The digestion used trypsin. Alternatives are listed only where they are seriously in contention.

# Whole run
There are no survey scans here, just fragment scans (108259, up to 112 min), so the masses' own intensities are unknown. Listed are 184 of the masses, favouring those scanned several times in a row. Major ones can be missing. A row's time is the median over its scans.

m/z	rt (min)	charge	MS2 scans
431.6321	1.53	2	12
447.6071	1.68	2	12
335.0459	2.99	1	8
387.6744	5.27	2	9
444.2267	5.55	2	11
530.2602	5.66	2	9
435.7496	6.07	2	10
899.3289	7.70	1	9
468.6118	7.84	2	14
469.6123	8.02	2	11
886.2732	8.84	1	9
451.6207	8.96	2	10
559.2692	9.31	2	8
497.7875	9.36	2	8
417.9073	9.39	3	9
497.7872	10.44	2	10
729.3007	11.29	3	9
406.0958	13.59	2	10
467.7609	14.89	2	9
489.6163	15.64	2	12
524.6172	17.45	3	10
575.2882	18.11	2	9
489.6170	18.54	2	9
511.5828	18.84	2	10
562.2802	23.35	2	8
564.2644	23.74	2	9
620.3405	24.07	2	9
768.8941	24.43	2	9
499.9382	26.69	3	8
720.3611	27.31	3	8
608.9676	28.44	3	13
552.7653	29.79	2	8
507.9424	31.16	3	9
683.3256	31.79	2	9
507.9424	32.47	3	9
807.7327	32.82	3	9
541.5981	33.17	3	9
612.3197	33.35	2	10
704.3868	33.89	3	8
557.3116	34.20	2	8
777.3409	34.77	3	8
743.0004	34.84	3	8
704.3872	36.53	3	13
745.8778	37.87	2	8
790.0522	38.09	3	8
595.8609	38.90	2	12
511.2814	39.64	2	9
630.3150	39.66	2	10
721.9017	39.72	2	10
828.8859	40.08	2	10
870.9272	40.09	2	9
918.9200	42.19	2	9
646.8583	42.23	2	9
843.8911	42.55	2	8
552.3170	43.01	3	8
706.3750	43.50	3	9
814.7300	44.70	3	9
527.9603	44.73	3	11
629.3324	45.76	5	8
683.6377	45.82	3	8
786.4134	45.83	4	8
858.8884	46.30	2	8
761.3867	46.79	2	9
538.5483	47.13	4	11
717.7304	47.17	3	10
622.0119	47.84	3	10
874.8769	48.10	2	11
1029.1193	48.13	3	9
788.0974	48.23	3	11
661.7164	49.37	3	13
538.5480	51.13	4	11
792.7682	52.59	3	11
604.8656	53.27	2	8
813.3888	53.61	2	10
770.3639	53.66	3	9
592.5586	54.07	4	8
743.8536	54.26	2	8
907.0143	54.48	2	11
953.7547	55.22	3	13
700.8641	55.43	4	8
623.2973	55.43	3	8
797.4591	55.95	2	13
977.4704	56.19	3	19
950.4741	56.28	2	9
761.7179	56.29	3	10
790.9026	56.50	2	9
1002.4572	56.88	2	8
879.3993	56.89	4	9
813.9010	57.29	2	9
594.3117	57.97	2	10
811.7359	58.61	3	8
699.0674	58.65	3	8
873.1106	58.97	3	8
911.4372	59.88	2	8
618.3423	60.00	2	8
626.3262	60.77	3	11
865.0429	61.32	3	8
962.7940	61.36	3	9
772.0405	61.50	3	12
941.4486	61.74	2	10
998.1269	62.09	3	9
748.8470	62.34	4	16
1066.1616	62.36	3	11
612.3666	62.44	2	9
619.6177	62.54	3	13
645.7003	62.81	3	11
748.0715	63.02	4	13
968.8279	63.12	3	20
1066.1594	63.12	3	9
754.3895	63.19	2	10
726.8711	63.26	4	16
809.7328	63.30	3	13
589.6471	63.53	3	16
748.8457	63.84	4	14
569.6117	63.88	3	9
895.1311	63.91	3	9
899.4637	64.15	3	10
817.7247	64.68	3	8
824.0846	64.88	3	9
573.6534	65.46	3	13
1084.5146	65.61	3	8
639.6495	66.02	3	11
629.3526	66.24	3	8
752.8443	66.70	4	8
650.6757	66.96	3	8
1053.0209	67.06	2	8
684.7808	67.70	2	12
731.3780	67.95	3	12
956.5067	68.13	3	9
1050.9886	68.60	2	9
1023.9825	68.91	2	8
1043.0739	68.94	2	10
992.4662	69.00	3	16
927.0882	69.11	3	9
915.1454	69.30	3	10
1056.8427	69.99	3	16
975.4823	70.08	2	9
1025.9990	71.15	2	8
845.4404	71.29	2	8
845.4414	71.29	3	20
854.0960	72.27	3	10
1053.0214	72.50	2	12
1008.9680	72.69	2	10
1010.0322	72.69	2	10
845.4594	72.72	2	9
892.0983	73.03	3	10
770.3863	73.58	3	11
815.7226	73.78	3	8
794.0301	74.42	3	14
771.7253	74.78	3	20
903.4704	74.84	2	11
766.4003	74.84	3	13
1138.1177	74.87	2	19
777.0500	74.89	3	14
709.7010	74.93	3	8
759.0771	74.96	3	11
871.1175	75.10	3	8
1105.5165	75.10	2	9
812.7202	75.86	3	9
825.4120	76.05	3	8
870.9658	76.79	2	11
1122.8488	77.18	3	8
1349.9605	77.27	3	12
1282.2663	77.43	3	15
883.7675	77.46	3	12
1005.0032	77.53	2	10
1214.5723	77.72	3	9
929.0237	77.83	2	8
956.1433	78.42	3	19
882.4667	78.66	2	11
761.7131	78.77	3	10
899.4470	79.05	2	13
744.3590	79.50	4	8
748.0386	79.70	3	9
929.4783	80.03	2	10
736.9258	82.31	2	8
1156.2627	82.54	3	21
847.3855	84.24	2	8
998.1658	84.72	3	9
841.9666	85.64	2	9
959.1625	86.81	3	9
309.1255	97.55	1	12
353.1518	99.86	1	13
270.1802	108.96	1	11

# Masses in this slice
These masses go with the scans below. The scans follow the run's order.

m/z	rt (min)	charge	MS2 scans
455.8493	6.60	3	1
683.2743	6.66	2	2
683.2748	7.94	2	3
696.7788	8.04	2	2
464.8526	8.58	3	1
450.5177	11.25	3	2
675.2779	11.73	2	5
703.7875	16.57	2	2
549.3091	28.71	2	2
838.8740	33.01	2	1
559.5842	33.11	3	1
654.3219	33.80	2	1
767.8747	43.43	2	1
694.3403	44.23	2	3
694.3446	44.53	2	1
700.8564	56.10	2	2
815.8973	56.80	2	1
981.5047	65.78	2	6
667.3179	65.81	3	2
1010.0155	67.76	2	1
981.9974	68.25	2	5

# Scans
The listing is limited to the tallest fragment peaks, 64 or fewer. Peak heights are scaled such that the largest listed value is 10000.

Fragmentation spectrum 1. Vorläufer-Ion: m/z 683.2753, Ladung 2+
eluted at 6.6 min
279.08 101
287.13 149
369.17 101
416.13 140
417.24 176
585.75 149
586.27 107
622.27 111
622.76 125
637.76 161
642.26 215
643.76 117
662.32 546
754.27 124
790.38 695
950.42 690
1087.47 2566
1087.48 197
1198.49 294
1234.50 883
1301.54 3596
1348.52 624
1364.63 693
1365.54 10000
First choice: MM(ox)HC(cam)QNMLER (75%); else M(ox)MHC(cam)QNMLER (10%)
Positional isomers that this scan does not fully resolve.
Marked peaks, assuming the first:
- y3, 417.24
- y5, 662.32
- y6, 790.38
- y7, 950.42
- y8, 1087.48
- y9, 1234.50
- b2, 279.08
- b3, 416.13
- y2-NH3, 287.13
- b6-CH4SO, 754.27
- prec, 1365.54

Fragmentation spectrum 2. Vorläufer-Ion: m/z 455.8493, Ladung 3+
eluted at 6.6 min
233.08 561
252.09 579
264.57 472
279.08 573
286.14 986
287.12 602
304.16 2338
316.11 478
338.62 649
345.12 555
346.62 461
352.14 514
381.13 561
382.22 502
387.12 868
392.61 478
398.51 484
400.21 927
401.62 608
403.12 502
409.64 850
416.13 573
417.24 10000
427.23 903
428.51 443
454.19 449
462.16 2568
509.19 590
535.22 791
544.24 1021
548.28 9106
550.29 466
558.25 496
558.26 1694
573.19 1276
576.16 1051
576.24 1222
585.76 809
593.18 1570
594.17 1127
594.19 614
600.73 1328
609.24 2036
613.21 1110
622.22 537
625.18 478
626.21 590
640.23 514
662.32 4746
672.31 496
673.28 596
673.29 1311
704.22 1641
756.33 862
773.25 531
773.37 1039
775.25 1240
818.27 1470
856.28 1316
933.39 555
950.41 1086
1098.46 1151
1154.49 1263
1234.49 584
First choice: M(ox)MHC(cam)QNMLER (55%); else MM(ox)HC(cam)QNMLER (40%)
Positional isomers that this scan does not fully resolve.
Marked peaks, assuming the first:
- y2, 304.16
- y3, 417.24
- y4, 548.28
- y5, 662.32
- y7, 950.41
- y8++, 544.24
- b2, 279.08
- b3, 416.13
- b4, 576.16
- b5, 704.22
- b6, 818.27
- b6++, 409.64
- y2-H2O, 286.14
- y3-NH3, 400.21
- b3-CH4SO, 352.14
- b5-CH4SO, 640.23

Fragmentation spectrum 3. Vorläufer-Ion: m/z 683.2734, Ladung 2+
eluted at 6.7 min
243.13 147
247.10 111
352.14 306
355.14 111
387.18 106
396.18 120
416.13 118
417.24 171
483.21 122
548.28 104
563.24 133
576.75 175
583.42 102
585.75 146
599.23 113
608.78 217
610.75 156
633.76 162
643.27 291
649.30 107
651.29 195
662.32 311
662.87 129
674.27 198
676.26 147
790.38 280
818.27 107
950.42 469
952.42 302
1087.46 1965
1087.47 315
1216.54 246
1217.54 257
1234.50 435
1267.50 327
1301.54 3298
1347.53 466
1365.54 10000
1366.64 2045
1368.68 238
First choice: MM(ox)HC(cam)QNMLER (75%); else M(ox)MHC(cam)QNMLER (15%)
Positional isomers that this scan does not fully resolve.
Marked peaks, assuming the first:
- y3, 417.24
- y4, 548.28
- y5, 662.32
- y6, 790.38
- y7, 950.42
- y8, 1087.47
- y9, 1234.50
- b3, 416.13
- b6, 818.27
- y6-NH3++, 387.18
- prec-H2O++, 674.27
- prec, 1365.54

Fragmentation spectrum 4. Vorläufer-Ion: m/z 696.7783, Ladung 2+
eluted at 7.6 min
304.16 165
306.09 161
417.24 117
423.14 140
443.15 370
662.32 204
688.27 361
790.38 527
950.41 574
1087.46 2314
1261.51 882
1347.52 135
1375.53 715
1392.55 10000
First choice: (carb)-MMHC(cam)QNMLER (65%); else none of these (35%)
Marked peaks:
- y2, 304.16
- y3, 417.24
- y5, 662.32
- y6, 790.38
- y7, 950.41
- y8, 1087.46
- b2, 306.09
- b3, 443.15
- b6++, 423.14
- prec-NH3++, 688.27
- prec, 1392.55

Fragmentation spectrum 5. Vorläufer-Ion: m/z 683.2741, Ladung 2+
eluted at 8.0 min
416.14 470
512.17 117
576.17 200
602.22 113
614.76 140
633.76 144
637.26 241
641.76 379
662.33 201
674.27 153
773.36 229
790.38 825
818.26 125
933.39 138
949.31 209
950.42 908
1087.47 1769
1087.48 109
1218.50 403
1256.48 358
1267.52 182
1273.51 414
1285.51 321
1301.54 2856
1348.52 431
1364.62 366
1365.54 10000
First choice: M(ox)MHC(cam)QNMLER (80%); else MM(ox)HC(cam)QNMLER (20%)
Positional isomers that this scan does not fully resolve.
Marked peaks, assuming the first:
- y5, 662.33
- y6, 790.38
- y7, 950.42
- y8, 1087.48
- y9, 1218.50
- b3, 416.14
- b4, 576.17
- b6, 818.26
- b7, 949.31
- y6-NH3, 773.36
- y7-NH3, 933.39
- prec-H2O++, 674.27
- prec, 1365.54

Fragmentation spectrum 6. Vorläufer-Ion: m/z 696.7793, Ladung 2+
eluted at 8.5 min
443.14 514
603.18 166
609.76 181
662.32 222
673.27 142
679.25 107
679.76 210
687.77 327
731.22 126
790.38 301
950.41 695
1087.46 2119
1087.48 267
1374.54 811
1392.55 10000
First choice: (carb)-MMHC(cam)QNMLER (90%)
Marked peaks:
- y5, 662.32
- y6, 790.38
- y7, 950.41
- y8, 1087.48
- y9++, 609.76
- b3, 443.14
- b4, 603.18
- prec-H2O++, 687.77
- prec, 1392.55

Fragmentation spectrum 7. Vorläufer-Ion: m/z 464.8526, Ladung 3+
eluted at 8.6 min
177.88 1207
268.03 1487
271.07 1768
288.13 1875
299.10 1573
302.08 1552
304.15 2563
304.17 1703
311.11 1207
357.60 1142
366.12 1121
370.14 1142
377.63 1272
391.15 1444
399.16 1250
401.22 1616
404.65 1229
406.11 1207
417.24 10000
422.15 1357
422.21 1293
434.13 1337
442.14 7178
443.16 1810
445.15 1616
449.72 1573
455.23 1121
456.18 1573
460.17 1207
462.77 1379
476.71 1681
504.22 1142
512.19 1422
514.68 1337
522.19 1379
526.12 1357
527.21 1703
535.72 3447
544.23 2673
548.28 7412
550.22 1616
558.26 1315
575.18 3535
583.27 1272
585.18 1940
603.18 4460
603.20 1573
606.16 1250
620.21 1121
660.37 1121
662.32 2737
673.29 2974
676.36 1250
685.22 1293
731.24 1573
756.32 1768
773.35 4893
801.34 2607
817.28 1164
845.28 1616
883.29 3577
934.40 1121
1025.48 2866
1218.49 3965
First choice: (carb)-MMHC(cam)QNMLER (80%); else none of these (20%)
Marked peaks:
- y2, 304.17
- y3, 417.24
- y4, 548.28
- y5, 662.32
- y8++, 544.23
- y9, 1218.49
- b3, 443.16
- b4, 603.18
- b5, 731.24
- b5++, 366.12
- b6, 845.28
- y6-NH3, 773.35
- y8-NH3++, 535.72
- b4-H2O, 585.18
- a4, 575.18
- a6, 817.28

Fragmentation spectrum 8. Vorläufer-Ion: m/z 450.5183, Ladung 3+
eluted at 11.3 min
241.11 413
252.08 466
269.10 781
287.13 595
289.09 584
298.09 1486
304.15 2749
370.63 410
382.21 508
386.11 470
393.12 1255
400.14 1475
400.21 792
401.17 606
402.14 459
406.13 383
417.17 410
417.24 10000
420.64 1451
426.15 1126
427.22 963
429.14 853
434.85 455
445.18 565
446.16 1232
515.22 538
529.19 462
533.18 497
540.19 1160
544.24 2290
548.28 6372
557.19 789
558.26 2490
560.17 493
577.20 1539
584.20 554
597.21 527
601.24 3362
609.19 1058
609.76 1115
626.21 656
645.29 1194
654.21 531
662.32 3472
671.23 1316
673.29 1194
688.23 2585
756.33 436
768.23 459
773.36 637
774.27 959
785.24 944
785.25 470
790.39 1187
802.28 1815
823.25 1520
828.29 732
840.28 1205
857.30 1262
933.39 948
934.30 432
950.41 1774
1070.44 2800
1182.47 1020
Against scan 6, this peptide measures about 43.01 Da lighter. Recurring here: scan 6's y5, y6, y7 and y9++. Shifted by that mass: scan 6's b3 to 400.14, b4 to 560.17.
First choice: MMHC(cam)QNMLER (99%)
Marked peaks:
- y2, 304.15
- y3, 417.24
- y4, 548.28
- y5, 662.32
- y6, 790.39
- y7, 950.41
- y8++, 544.24
- y9++, 609.76
- b3, 400.14
- b4, 560.17
- b5, 688.23
- b6, 802.28
- y2-NH3, 287.13
- y3-NH3, 400.21
- y5-NH3, 645.29
- y6-NH3, 773.36
- y7-NH3, 933.39
- y8-NH3, 1070.44
- y9-NH3++, 601.24
- b6-NH3, 785.25
- b6-NH3++, 393.12
- internal C(cam)Q, 289.09
- internal MHC(cam), 429.14
- internal HC(cam)QN, 540.19
- internal MHC(cam)Q, 557.19

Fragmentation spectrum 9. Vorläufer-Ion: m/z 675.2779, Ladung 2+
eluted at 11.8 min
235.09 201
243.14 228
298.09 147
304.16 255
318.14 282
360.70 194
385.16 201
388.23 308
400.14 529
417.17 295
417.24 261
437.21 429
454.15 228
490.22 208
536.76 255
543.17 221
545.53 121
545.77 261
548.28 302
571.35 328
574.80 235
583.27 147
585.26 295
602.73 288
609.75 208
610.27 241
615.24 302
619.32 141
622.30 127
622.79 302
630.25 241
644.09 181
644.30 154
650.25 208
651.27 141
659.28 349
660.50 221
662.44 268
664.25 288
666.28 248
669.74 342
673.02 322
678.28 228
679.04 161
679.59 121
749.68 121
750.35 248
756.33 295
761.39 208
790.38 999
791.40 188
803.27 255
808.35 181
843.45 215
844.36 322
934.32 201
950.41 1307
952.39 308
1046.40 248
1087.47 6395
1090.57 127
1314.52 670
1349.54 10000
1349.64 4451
The same neutral mass as scan 8, at another charge and at about the same time. The peaks in common include scan 8's b3, y2, y3, y4, y6, y7 and y9++.
First choice: MMHC(cam)QNMLER (99%)
Marked peaks:
- y2, 304.16
- y3, 417.24
- y4, 548.28
- y6, 790.38
- y7, 950.41
- y8, 1087.47
- y9++, 609.75
- b3, 400.14
- b8, 1046.40
- y5-H2O, 644.30
- a2, 235.09
- prec, 1349.54

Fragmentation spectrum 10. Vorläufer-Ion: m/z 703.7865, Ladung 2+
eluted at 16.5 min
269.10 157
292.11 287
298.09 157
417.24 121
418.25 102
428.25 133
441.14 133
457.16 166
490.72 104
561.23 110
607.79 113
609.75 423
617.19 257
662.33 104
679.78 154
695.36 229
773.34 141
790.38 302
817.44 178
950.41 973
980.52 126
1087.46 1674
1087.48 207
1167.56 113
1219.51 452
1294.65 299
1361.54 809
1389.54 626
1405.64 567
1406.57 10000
First choice: (cam)-MMHC(cam)QNMLER (35%); else none of these (65%)
Marked peaks:
- y3, 417.24
- y5, 662.33
- y6, 790.38
- y7, 950.41
- y8, 1087.48
- y9++, 609.75
- b3, 457.16
- b4, 617.19
- y6-NH3, 773.34
- a2, 292.11
- prec, 1406.57

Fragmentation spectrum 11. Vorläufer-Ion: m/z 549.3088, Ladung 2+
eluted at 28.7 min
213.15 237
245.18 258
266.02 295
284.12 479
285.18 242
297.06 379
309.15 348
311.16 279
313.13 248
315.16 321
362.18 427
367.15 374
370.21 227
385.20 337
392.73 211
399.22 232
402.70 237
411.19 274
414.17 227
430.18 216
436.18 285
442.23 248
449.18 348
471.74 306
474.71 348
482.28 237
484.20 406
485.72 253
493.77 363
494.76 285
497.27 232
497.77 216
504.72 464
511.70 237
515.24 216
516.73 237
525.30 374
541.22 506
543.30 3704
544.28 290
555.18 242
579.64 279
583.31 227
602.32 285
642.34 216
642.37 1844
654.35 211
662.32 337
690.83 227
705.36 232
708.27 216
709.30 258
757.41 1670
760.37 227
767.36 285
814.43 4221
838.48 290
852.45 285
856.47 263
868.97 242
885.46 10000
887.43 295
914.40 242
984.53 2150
First choice: IVAGDVPEGLK (99%)
Marked peaks:
- y5, 543.30
- y6, 642.37
- y7, 757.41
- y8, 814.43
- y9, 885.46
- y10, 984.53
- y5-H2O, 525.30

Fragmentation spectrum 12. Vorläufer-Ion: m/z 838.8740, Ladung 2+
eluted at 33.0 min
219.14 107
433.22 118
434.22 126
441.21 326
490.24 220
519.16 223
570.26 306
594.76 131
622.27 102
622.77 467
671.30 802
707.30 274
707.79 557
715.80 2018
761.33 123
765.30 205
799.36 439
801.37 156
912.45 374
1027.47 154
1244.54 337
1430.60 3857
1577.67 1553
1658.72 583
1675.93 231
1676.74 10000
First choice: VFWGC(cam)DLQTEHER (99%)
Marked peaks:
- y3, 441.21
- y4, 570.26
- y5, 671.30
- y6, 799.36
- y7, 912.45
- y8, 1027.47
- y10, 1244.54
- y10++, 622.77
- y11, 1430.60
- y11++, 715.80
- y12, 1577.67
- b3, 433.22
- b4, 490.24
- b6, 765.30
- y11-NH3++, 707.30
- a2, 219.14
- prec, 1676.74
- internal WGC(cam)D, 519.16

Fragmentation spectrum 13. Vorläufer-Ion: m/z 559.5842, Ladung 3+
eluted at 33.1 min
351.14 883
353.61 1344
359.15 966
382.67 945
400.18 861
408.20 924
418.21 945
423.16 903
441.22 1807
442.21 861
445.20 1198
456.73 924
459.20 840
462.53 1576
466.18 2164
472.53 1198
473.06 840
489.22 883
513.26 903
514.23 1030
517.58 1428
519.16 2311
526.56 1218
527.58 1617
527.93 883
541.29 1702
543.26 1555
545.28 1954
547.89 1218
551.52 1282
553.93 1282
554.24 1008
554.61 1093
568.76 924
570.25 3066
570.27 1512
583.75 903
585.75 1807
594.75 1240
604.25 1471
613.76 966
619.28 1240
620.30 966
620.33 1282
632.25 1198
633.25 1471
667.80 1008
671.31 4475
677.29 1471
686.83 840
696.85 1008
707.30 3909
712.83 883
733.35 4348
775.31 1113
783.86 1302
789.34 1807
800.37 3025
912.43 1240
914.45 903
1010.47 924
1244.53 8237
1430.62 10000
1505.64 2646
The same neutral mass as scan 12, at another charge and at about the same time. Shared peaks include that scan's y3, y5, y10 and y11.
First choice: VFWGC(cam)DLQTEHER (99%)
Marked peaks:
- y3, 441.22
- y4, 570.27
- y5, 671.31
- y6++, 400.18
- y7++, 456.73
- y8++, 514.23
- y10, 1244.53
- y11, 1430.62
- y12++, 789.34
- y12+++, 526.56
- y8-NH3, 1010.47
- y9-NH3++, 585.75
- y10-H2O++, 613.76
- y11-NH3++, 707.30
- internal WGC(cam)D, 519.16

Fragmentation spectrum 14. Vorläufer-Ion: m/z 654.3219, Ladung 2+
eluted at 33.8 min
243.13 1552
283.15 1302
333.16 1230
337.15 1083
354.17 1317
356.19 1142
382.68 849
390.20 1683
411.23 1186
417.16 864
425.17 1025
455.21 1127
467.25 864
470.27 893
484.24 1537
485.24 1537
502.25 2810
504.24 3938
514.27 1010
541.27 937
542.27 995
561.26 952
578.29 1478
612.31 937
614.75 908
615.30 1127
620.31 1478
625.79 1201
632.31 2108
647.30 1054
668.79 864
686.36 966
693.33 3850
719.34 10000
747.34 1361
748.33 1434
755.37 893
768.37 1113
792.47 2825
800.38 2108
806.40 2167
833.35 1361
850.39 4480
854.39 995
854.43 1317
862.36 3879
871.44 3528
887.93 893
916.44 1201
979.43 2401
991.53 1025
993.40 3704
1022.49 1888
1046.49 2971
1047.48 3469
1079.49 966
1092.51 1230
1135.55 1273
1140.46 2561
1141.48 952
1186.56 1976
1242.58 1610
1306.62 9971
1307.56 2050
First choice: TALSEIDGTAAMK (90%)
Marked peaks:
- y6, 578.29
- y7, 693.33
- y8, 806.40
- y10, 1022.49
- y11, 1135.55
- b5, 502.25
- y5-NH3, 504.24
- y6-NH3, 561.26
- b5-H2O, 484.24
Likely also present: AANAGGVATSALEMSQNSQR (3+), giving b7 541.27, y5 632.31, y6 719.34, b10 800.38, y8 979.43, y9 1092.51

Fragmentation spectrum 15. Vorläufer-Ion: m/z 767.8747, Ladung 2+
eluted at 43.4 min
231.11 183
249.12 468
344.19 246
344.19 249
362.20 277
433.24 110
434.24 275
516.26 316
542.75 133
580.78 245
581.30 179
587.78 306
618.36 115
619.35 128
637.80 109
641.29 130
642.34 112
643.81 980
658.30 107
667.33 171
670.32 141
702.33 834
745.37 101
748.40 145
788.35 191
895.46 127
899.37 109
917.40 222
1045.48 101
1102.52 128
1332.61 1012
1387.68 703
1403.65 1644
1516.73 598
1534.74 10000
First choice: FTLAGKEFHEGDAI (99%)
Marked peaks:
- y6, 641.29
- y7, 788.35
- y8, 917.40
- y9, 1045.48
- y10, 1102.52
- y12++, 643.81
- y13, 1387.68
- b2, 249.12
- b3, 362.20
- b4, 433.24
- b6, 618.36
- b9++, 516.26
- b10++, 580.78
- b12, 1332.61
- b13, 1403.65
- b13++, 702.33
- y8-H2O, 899.37
- y10-H2O++, 542.75
- b2-H2O, 231.11
- b3-H2O, 344.19
- b12-NH3++, 658.30
- prec, 1534.74

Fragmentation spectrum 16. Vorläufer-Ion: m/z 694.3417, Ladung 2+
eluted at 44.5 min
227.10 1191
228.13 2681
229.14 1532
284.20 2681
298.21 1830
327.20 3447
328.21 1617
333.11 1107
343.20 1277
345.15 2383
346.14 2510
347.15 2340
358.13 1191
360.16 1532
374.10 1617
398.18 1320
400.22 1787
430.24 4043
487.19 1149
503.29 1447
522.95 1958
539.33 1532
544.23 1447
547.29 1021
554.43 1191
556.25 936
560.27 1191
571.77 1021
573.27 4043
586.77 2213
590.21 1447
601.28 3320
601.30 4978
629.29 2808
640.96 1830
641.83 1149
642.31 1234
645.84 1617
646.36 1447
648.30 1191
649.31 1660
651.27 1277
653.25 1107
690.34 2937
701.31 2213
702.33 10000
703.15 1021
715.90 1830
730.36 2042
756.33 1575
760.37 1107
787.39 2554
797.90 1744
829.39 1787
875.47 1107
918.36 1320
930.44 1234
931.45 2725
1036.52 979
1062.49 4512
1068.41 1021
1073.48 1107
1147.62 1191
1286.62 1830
First choice: INVMDITPAEER (90%)
Marked peaks:
- y5, 601.28
- y6, 702.33
- y8, 930.44
- b2, 228.13
- b3, 327.20
- b5, 573.27
- b7, 787.39
- y10-H2O++, 571.77
- y11-NH3++, 629.29
- internal NVM, 345.15
- internal VMD, 346.14

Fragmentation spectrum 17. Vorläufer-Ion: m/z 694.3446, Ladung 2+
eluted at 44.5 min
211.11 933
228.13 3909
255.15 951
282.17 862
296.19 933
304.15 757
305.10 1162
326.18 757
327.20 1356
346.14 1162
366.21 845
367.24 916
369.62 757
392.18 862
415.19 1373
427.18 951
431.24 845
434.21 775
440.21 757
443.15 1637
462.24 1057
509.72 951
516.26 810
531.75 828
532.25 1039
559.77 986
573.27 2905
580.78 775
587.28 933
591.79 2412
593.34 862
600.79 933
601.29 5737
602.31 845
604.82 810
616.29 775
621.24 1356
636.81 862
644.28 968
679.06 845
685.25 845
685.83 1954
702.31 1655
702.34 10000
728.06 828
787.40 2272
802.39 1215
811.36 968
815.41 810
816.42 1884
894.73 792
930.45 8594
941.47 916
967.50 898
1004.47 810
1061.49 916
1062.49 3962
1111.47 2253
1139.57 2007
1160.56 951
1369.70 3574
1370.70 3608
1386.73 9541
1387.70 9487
The same precursor as scan 16 and at about the same time. The peaks in common include scan 16's b2, b3, b5, b7, y5, y6 and y8.
First choice: INVMDITPAEER (99%)
Marked peaks:
- y2, 304.15
- y5, 601.29
- y6, 702.34
- y7, 815.41
- y8, 930.45
- y9, 1061.49
- y10, 1160.56
- y10++, 580.78
- b2, 228.13
- b3, 327.20
- b5, 573.27
- b7, 787.40
- y3-H2O, 415.19
- b2-NH3, 211.11
- prec-NH3++, 685.83
- internal VMD, 346.14

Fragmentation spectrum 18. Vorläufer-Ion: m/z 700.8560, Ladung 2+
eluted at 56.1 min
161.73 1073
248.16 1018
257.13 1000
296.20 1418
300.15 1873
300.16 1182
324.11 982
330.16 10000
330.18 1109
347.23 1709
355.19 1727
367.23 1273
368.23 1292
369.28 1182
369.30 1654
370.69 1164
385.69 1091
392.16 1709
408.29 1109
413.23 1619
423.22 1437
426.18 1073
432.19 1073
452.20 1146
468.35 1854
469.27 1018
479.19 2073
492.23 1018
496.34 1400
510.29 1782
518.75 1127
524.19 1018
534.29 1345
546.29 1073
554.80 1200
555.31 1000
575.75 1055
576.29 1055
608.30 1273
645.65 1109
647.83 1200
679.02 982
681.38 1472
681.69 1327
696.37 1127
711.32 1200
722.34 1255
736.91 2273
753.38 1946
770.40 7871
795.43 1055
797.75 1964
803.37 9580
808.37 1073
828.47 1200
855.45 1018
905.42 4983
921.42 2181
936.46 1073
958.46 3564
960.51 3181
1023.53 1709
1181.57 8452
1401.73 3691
First choice: SIEIGMPYYVTK (99%)
Marked peaks:
- y2, 248.16
- y3, 347.23
- y4, 510.29
- y6, 770.40
- y8, 958.46
- b3, 330.16
- y6-NH3, 753.38
- internal EIG, 300.15
- internal IEIG, 413.23

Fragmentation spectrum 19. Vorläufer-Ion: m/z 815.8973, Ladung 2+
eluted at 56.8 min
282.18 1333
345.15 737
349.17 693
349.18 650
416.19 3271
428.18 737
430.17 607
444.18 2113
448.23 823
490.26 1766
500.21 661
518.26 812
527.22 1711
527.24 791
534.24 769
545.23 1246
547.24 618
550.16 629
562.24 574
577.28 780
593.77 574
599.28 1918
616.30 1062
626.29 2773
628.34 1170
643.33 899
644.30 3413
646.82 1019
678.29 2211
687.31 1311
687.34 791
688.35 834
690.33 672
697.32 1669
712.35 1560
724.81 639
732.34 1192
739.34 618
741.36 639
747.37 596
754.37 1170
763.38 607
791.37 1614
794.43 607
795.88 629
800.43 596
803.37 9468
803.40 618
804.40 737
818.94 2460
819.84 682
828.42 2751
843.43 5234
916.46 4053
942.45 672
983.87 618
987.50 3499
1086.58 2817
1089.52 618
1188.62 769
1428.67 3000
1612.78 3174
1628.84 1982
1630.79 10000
First choice: AEGWTVALPEEVSDK (99%)
Marked peaks:
- y3, 349.18
- y4, 448.23
- y5, 577.28
- y7, 803.37
- y8, 916.46
- y9, 987.50
- y10, 1086.58
- y12++, 687.34
- b4, 444.18
- b5, 545.23
- b6, 644.30
- b8, 828.42
- b5-H2O, 527.22
- b6-H2O, 626.29
- b7-H2O, 697.32
- a4, 416.19
- a6, 616.30
- a8, 800.43
- prec, 1630.79
- internal ALP, 282.18
- internal GWT, 345.15

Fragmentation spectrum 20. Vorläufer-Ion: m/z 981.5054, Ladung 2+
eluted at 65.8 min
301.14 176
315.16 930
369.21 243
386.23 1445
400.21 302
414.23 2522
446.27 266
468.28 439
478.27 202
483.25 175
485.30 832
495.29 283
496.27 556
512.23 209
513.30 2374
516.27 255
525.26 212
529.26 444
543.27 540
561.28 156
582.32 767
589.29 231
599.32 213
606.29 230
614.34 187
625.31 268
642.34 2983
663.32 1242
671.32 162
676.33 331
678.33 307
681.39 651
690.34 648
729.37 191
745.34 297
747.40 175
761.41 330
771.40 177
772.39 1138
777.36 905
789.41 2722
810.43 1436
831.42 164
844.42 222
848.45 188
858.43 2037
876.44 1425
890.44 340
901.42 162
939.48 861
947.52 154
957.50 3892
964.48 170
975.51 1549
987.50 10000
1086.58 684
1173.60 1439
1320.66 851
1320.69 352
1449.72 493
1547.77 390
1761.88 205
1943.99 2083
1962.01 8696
First choice: LSNVVEFSVPLNGC(cam)GTIR (99%)
Marked peaks:
- y4, 446.27
- y5, 606.29
- y6, 663.32
- y7, 777.36
- y8, 890.44
- y9, 987.50
- y10, 1086.58
- y11, 1173.60
- y12, 1320.66
- y13, 1449.72
- y16, 1761.88
- b3, 315.16
- b4, 414.23
- b5, 513.30
- b6, 642.34
- b7, 789.41
- b8, 876.44
- b9, 975.51
- b5-H2O, 495.29
- b5-NH3, 496.27
- b6-NH3, 625.31
- b7-H2O, 771.40
- b7-NH3, 772.39
- b8-H2O, 858.43
- b9-H2O, 957.50
- a5, 485.30
- a6, 614.34
- a7, 761.41
- prec, 1962.01

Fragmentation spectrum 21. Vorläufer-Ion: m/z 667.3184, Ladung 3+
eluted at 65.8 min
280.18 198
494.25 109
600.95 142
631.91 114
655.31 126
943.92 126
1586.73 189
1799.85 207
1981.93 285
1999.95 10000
First choice: LSNVVEFSVPLNGC(cam)GTIR and a calcium ion in place of two protons (+37.947 Da), position not fixed by the fragments (35%); else none of these (65%)
Marked peaks:
- y9++, 494.25
- y14, 1586.73
- y16, 1799.85
- prec, 1999.95

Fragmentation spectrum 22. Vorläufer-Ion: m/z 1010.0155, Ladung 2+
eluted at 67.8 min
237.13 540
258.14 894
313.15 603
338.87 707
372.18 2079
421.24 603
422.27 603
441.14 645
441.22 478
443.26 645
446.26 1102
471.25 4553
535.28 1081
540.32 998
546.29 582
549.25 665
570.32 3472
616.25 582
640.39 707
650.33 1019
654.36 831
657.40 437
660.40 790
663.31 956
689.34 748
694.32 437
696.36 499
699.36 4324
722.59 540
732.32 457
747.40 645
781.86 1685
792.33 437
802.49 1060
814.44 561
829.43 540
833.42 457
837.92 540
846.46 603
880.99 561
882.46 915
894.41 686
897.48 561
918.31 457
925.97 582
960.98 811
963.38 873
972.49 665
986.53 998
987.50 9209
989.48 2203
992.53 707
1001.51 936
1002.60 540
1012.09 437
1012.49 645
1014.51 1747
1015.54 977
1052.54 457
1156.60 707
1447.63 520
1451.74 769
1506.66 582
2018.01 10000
First choice: (cam)-LSNVVEFSVPLNGC(cam)GTIR (40%); else none of these (60%)
Marked peaks:
- y4, 446.26
- y6, 663.31
- y9, 987.50
- b2, 258.14
- b3, 372.18
- b4, 471.25
- b5, 570.32
- b6, 699.36
- y10-NH3++, 535.28
- b9-H2O, 1014.51
- prec-NH3++, 1001.51

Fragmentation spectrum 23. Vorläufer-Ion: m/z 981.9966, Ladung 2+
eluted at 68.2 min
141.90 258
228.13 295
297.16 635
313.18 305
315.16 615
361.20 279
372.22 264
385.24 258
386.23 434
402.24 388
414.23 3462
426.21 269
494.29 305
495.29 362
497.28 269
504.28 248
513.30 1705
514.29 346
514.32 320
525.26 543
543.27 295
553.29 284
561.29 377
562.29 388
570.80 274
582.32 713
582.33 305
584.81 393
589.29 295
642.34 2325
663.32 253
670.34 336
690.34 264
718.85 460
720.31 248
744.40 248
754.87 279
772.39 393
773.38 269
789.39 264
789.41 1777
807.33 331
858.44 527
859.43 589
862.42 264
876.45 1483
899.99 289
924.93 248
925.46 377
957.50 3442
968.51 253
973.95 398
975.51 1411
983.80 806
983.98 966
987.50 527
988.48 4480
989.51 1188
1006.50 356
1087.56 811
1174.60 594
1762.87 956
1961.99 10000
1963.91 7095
Relative to scan 20, the neutral mass is about 0.98 Da heavier. The peaks in common include that scan's b3, b4, b5, b6, b7, b8, b9 and y6. Moved by the same mass: scan 20's y9 to 988.48, y10 to 1087.56, y11 to 1174.60, y16 to 1762.87.
First choice: LSNVVEFSVPLN(deam)GC(cam)GTIR (90%)
Marked peaks:
- y6, 663.32
- y9, 988.48
- y10, 1087.56
- y11, 1174.60
- y16, 1762.87
- y17++, 925.46
- b3, 315.16
- b4, 414.23
- b5, 513.30
- b6, 642.34
- b7, 789.41
- b8, 876.45
- b9, 975.51
- y3-NH3, 372.22
- y5-NH3, 589.29
- b3-H2O, 297.16
- b5-H2O, 495.29
- b7-NH3, 772.39
- b8-H2O, 858.44
- b8-NH3, 859.43
- b9-H2O, 957.50

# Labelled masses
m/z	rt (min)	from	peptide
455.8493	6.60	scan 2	M(ox)MHC(cam)QNMLER (site uncertain)
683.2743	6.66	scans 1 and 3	MM(ox)HC(cam)QNMLER (site uncertain)
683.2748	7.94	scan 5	M(ox)MHC(cam)QNMLER (site uncertain)
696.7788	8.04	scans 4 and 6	(carb)-MMHC(cam)QNMLER
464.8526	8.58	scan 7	(carb)-MMHC(cam)QNMLER (uncertain)
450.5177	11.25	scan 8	MMHC(cam)QNMLER
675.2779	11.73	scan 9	MMHC(cam)QNMLER
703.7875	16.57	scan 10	(cam)-MMHC(cam)QNMLER (only a guess)
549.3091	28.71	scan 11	IVAGDVPEGLK
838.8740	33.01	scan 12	VFWGC(cam)DLQTEHER
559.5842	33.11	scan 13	VFWGC(cam)DLQTEHER
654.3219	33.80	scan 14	TALSEIDGTAAMK
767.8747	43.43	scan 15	FTLAGKEFHEGDAI
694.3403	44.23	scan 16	INVMDITPAEER
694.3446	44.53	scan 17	INVMDITPAEER
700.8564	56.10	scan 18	SIEIGMPYYVTK
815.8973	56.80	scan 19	AEGWTVALPEEVSDK
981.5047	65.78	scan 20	LSNVVEFSVPLNGC(cam)GTIR
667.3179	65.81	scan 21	LSNVVEFSVPLNGC(cam)GTIR, carrying a calcium ion in place of two protons (+37.947 Da) at an undetermined site (only a guess)
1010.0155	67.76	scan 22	(cam)-LSNVVEFSVPLNGC(cam)GTIR (only a guess)
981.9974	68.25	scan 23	LSNVVEFSVPLN(deam)GC(cam)GTIR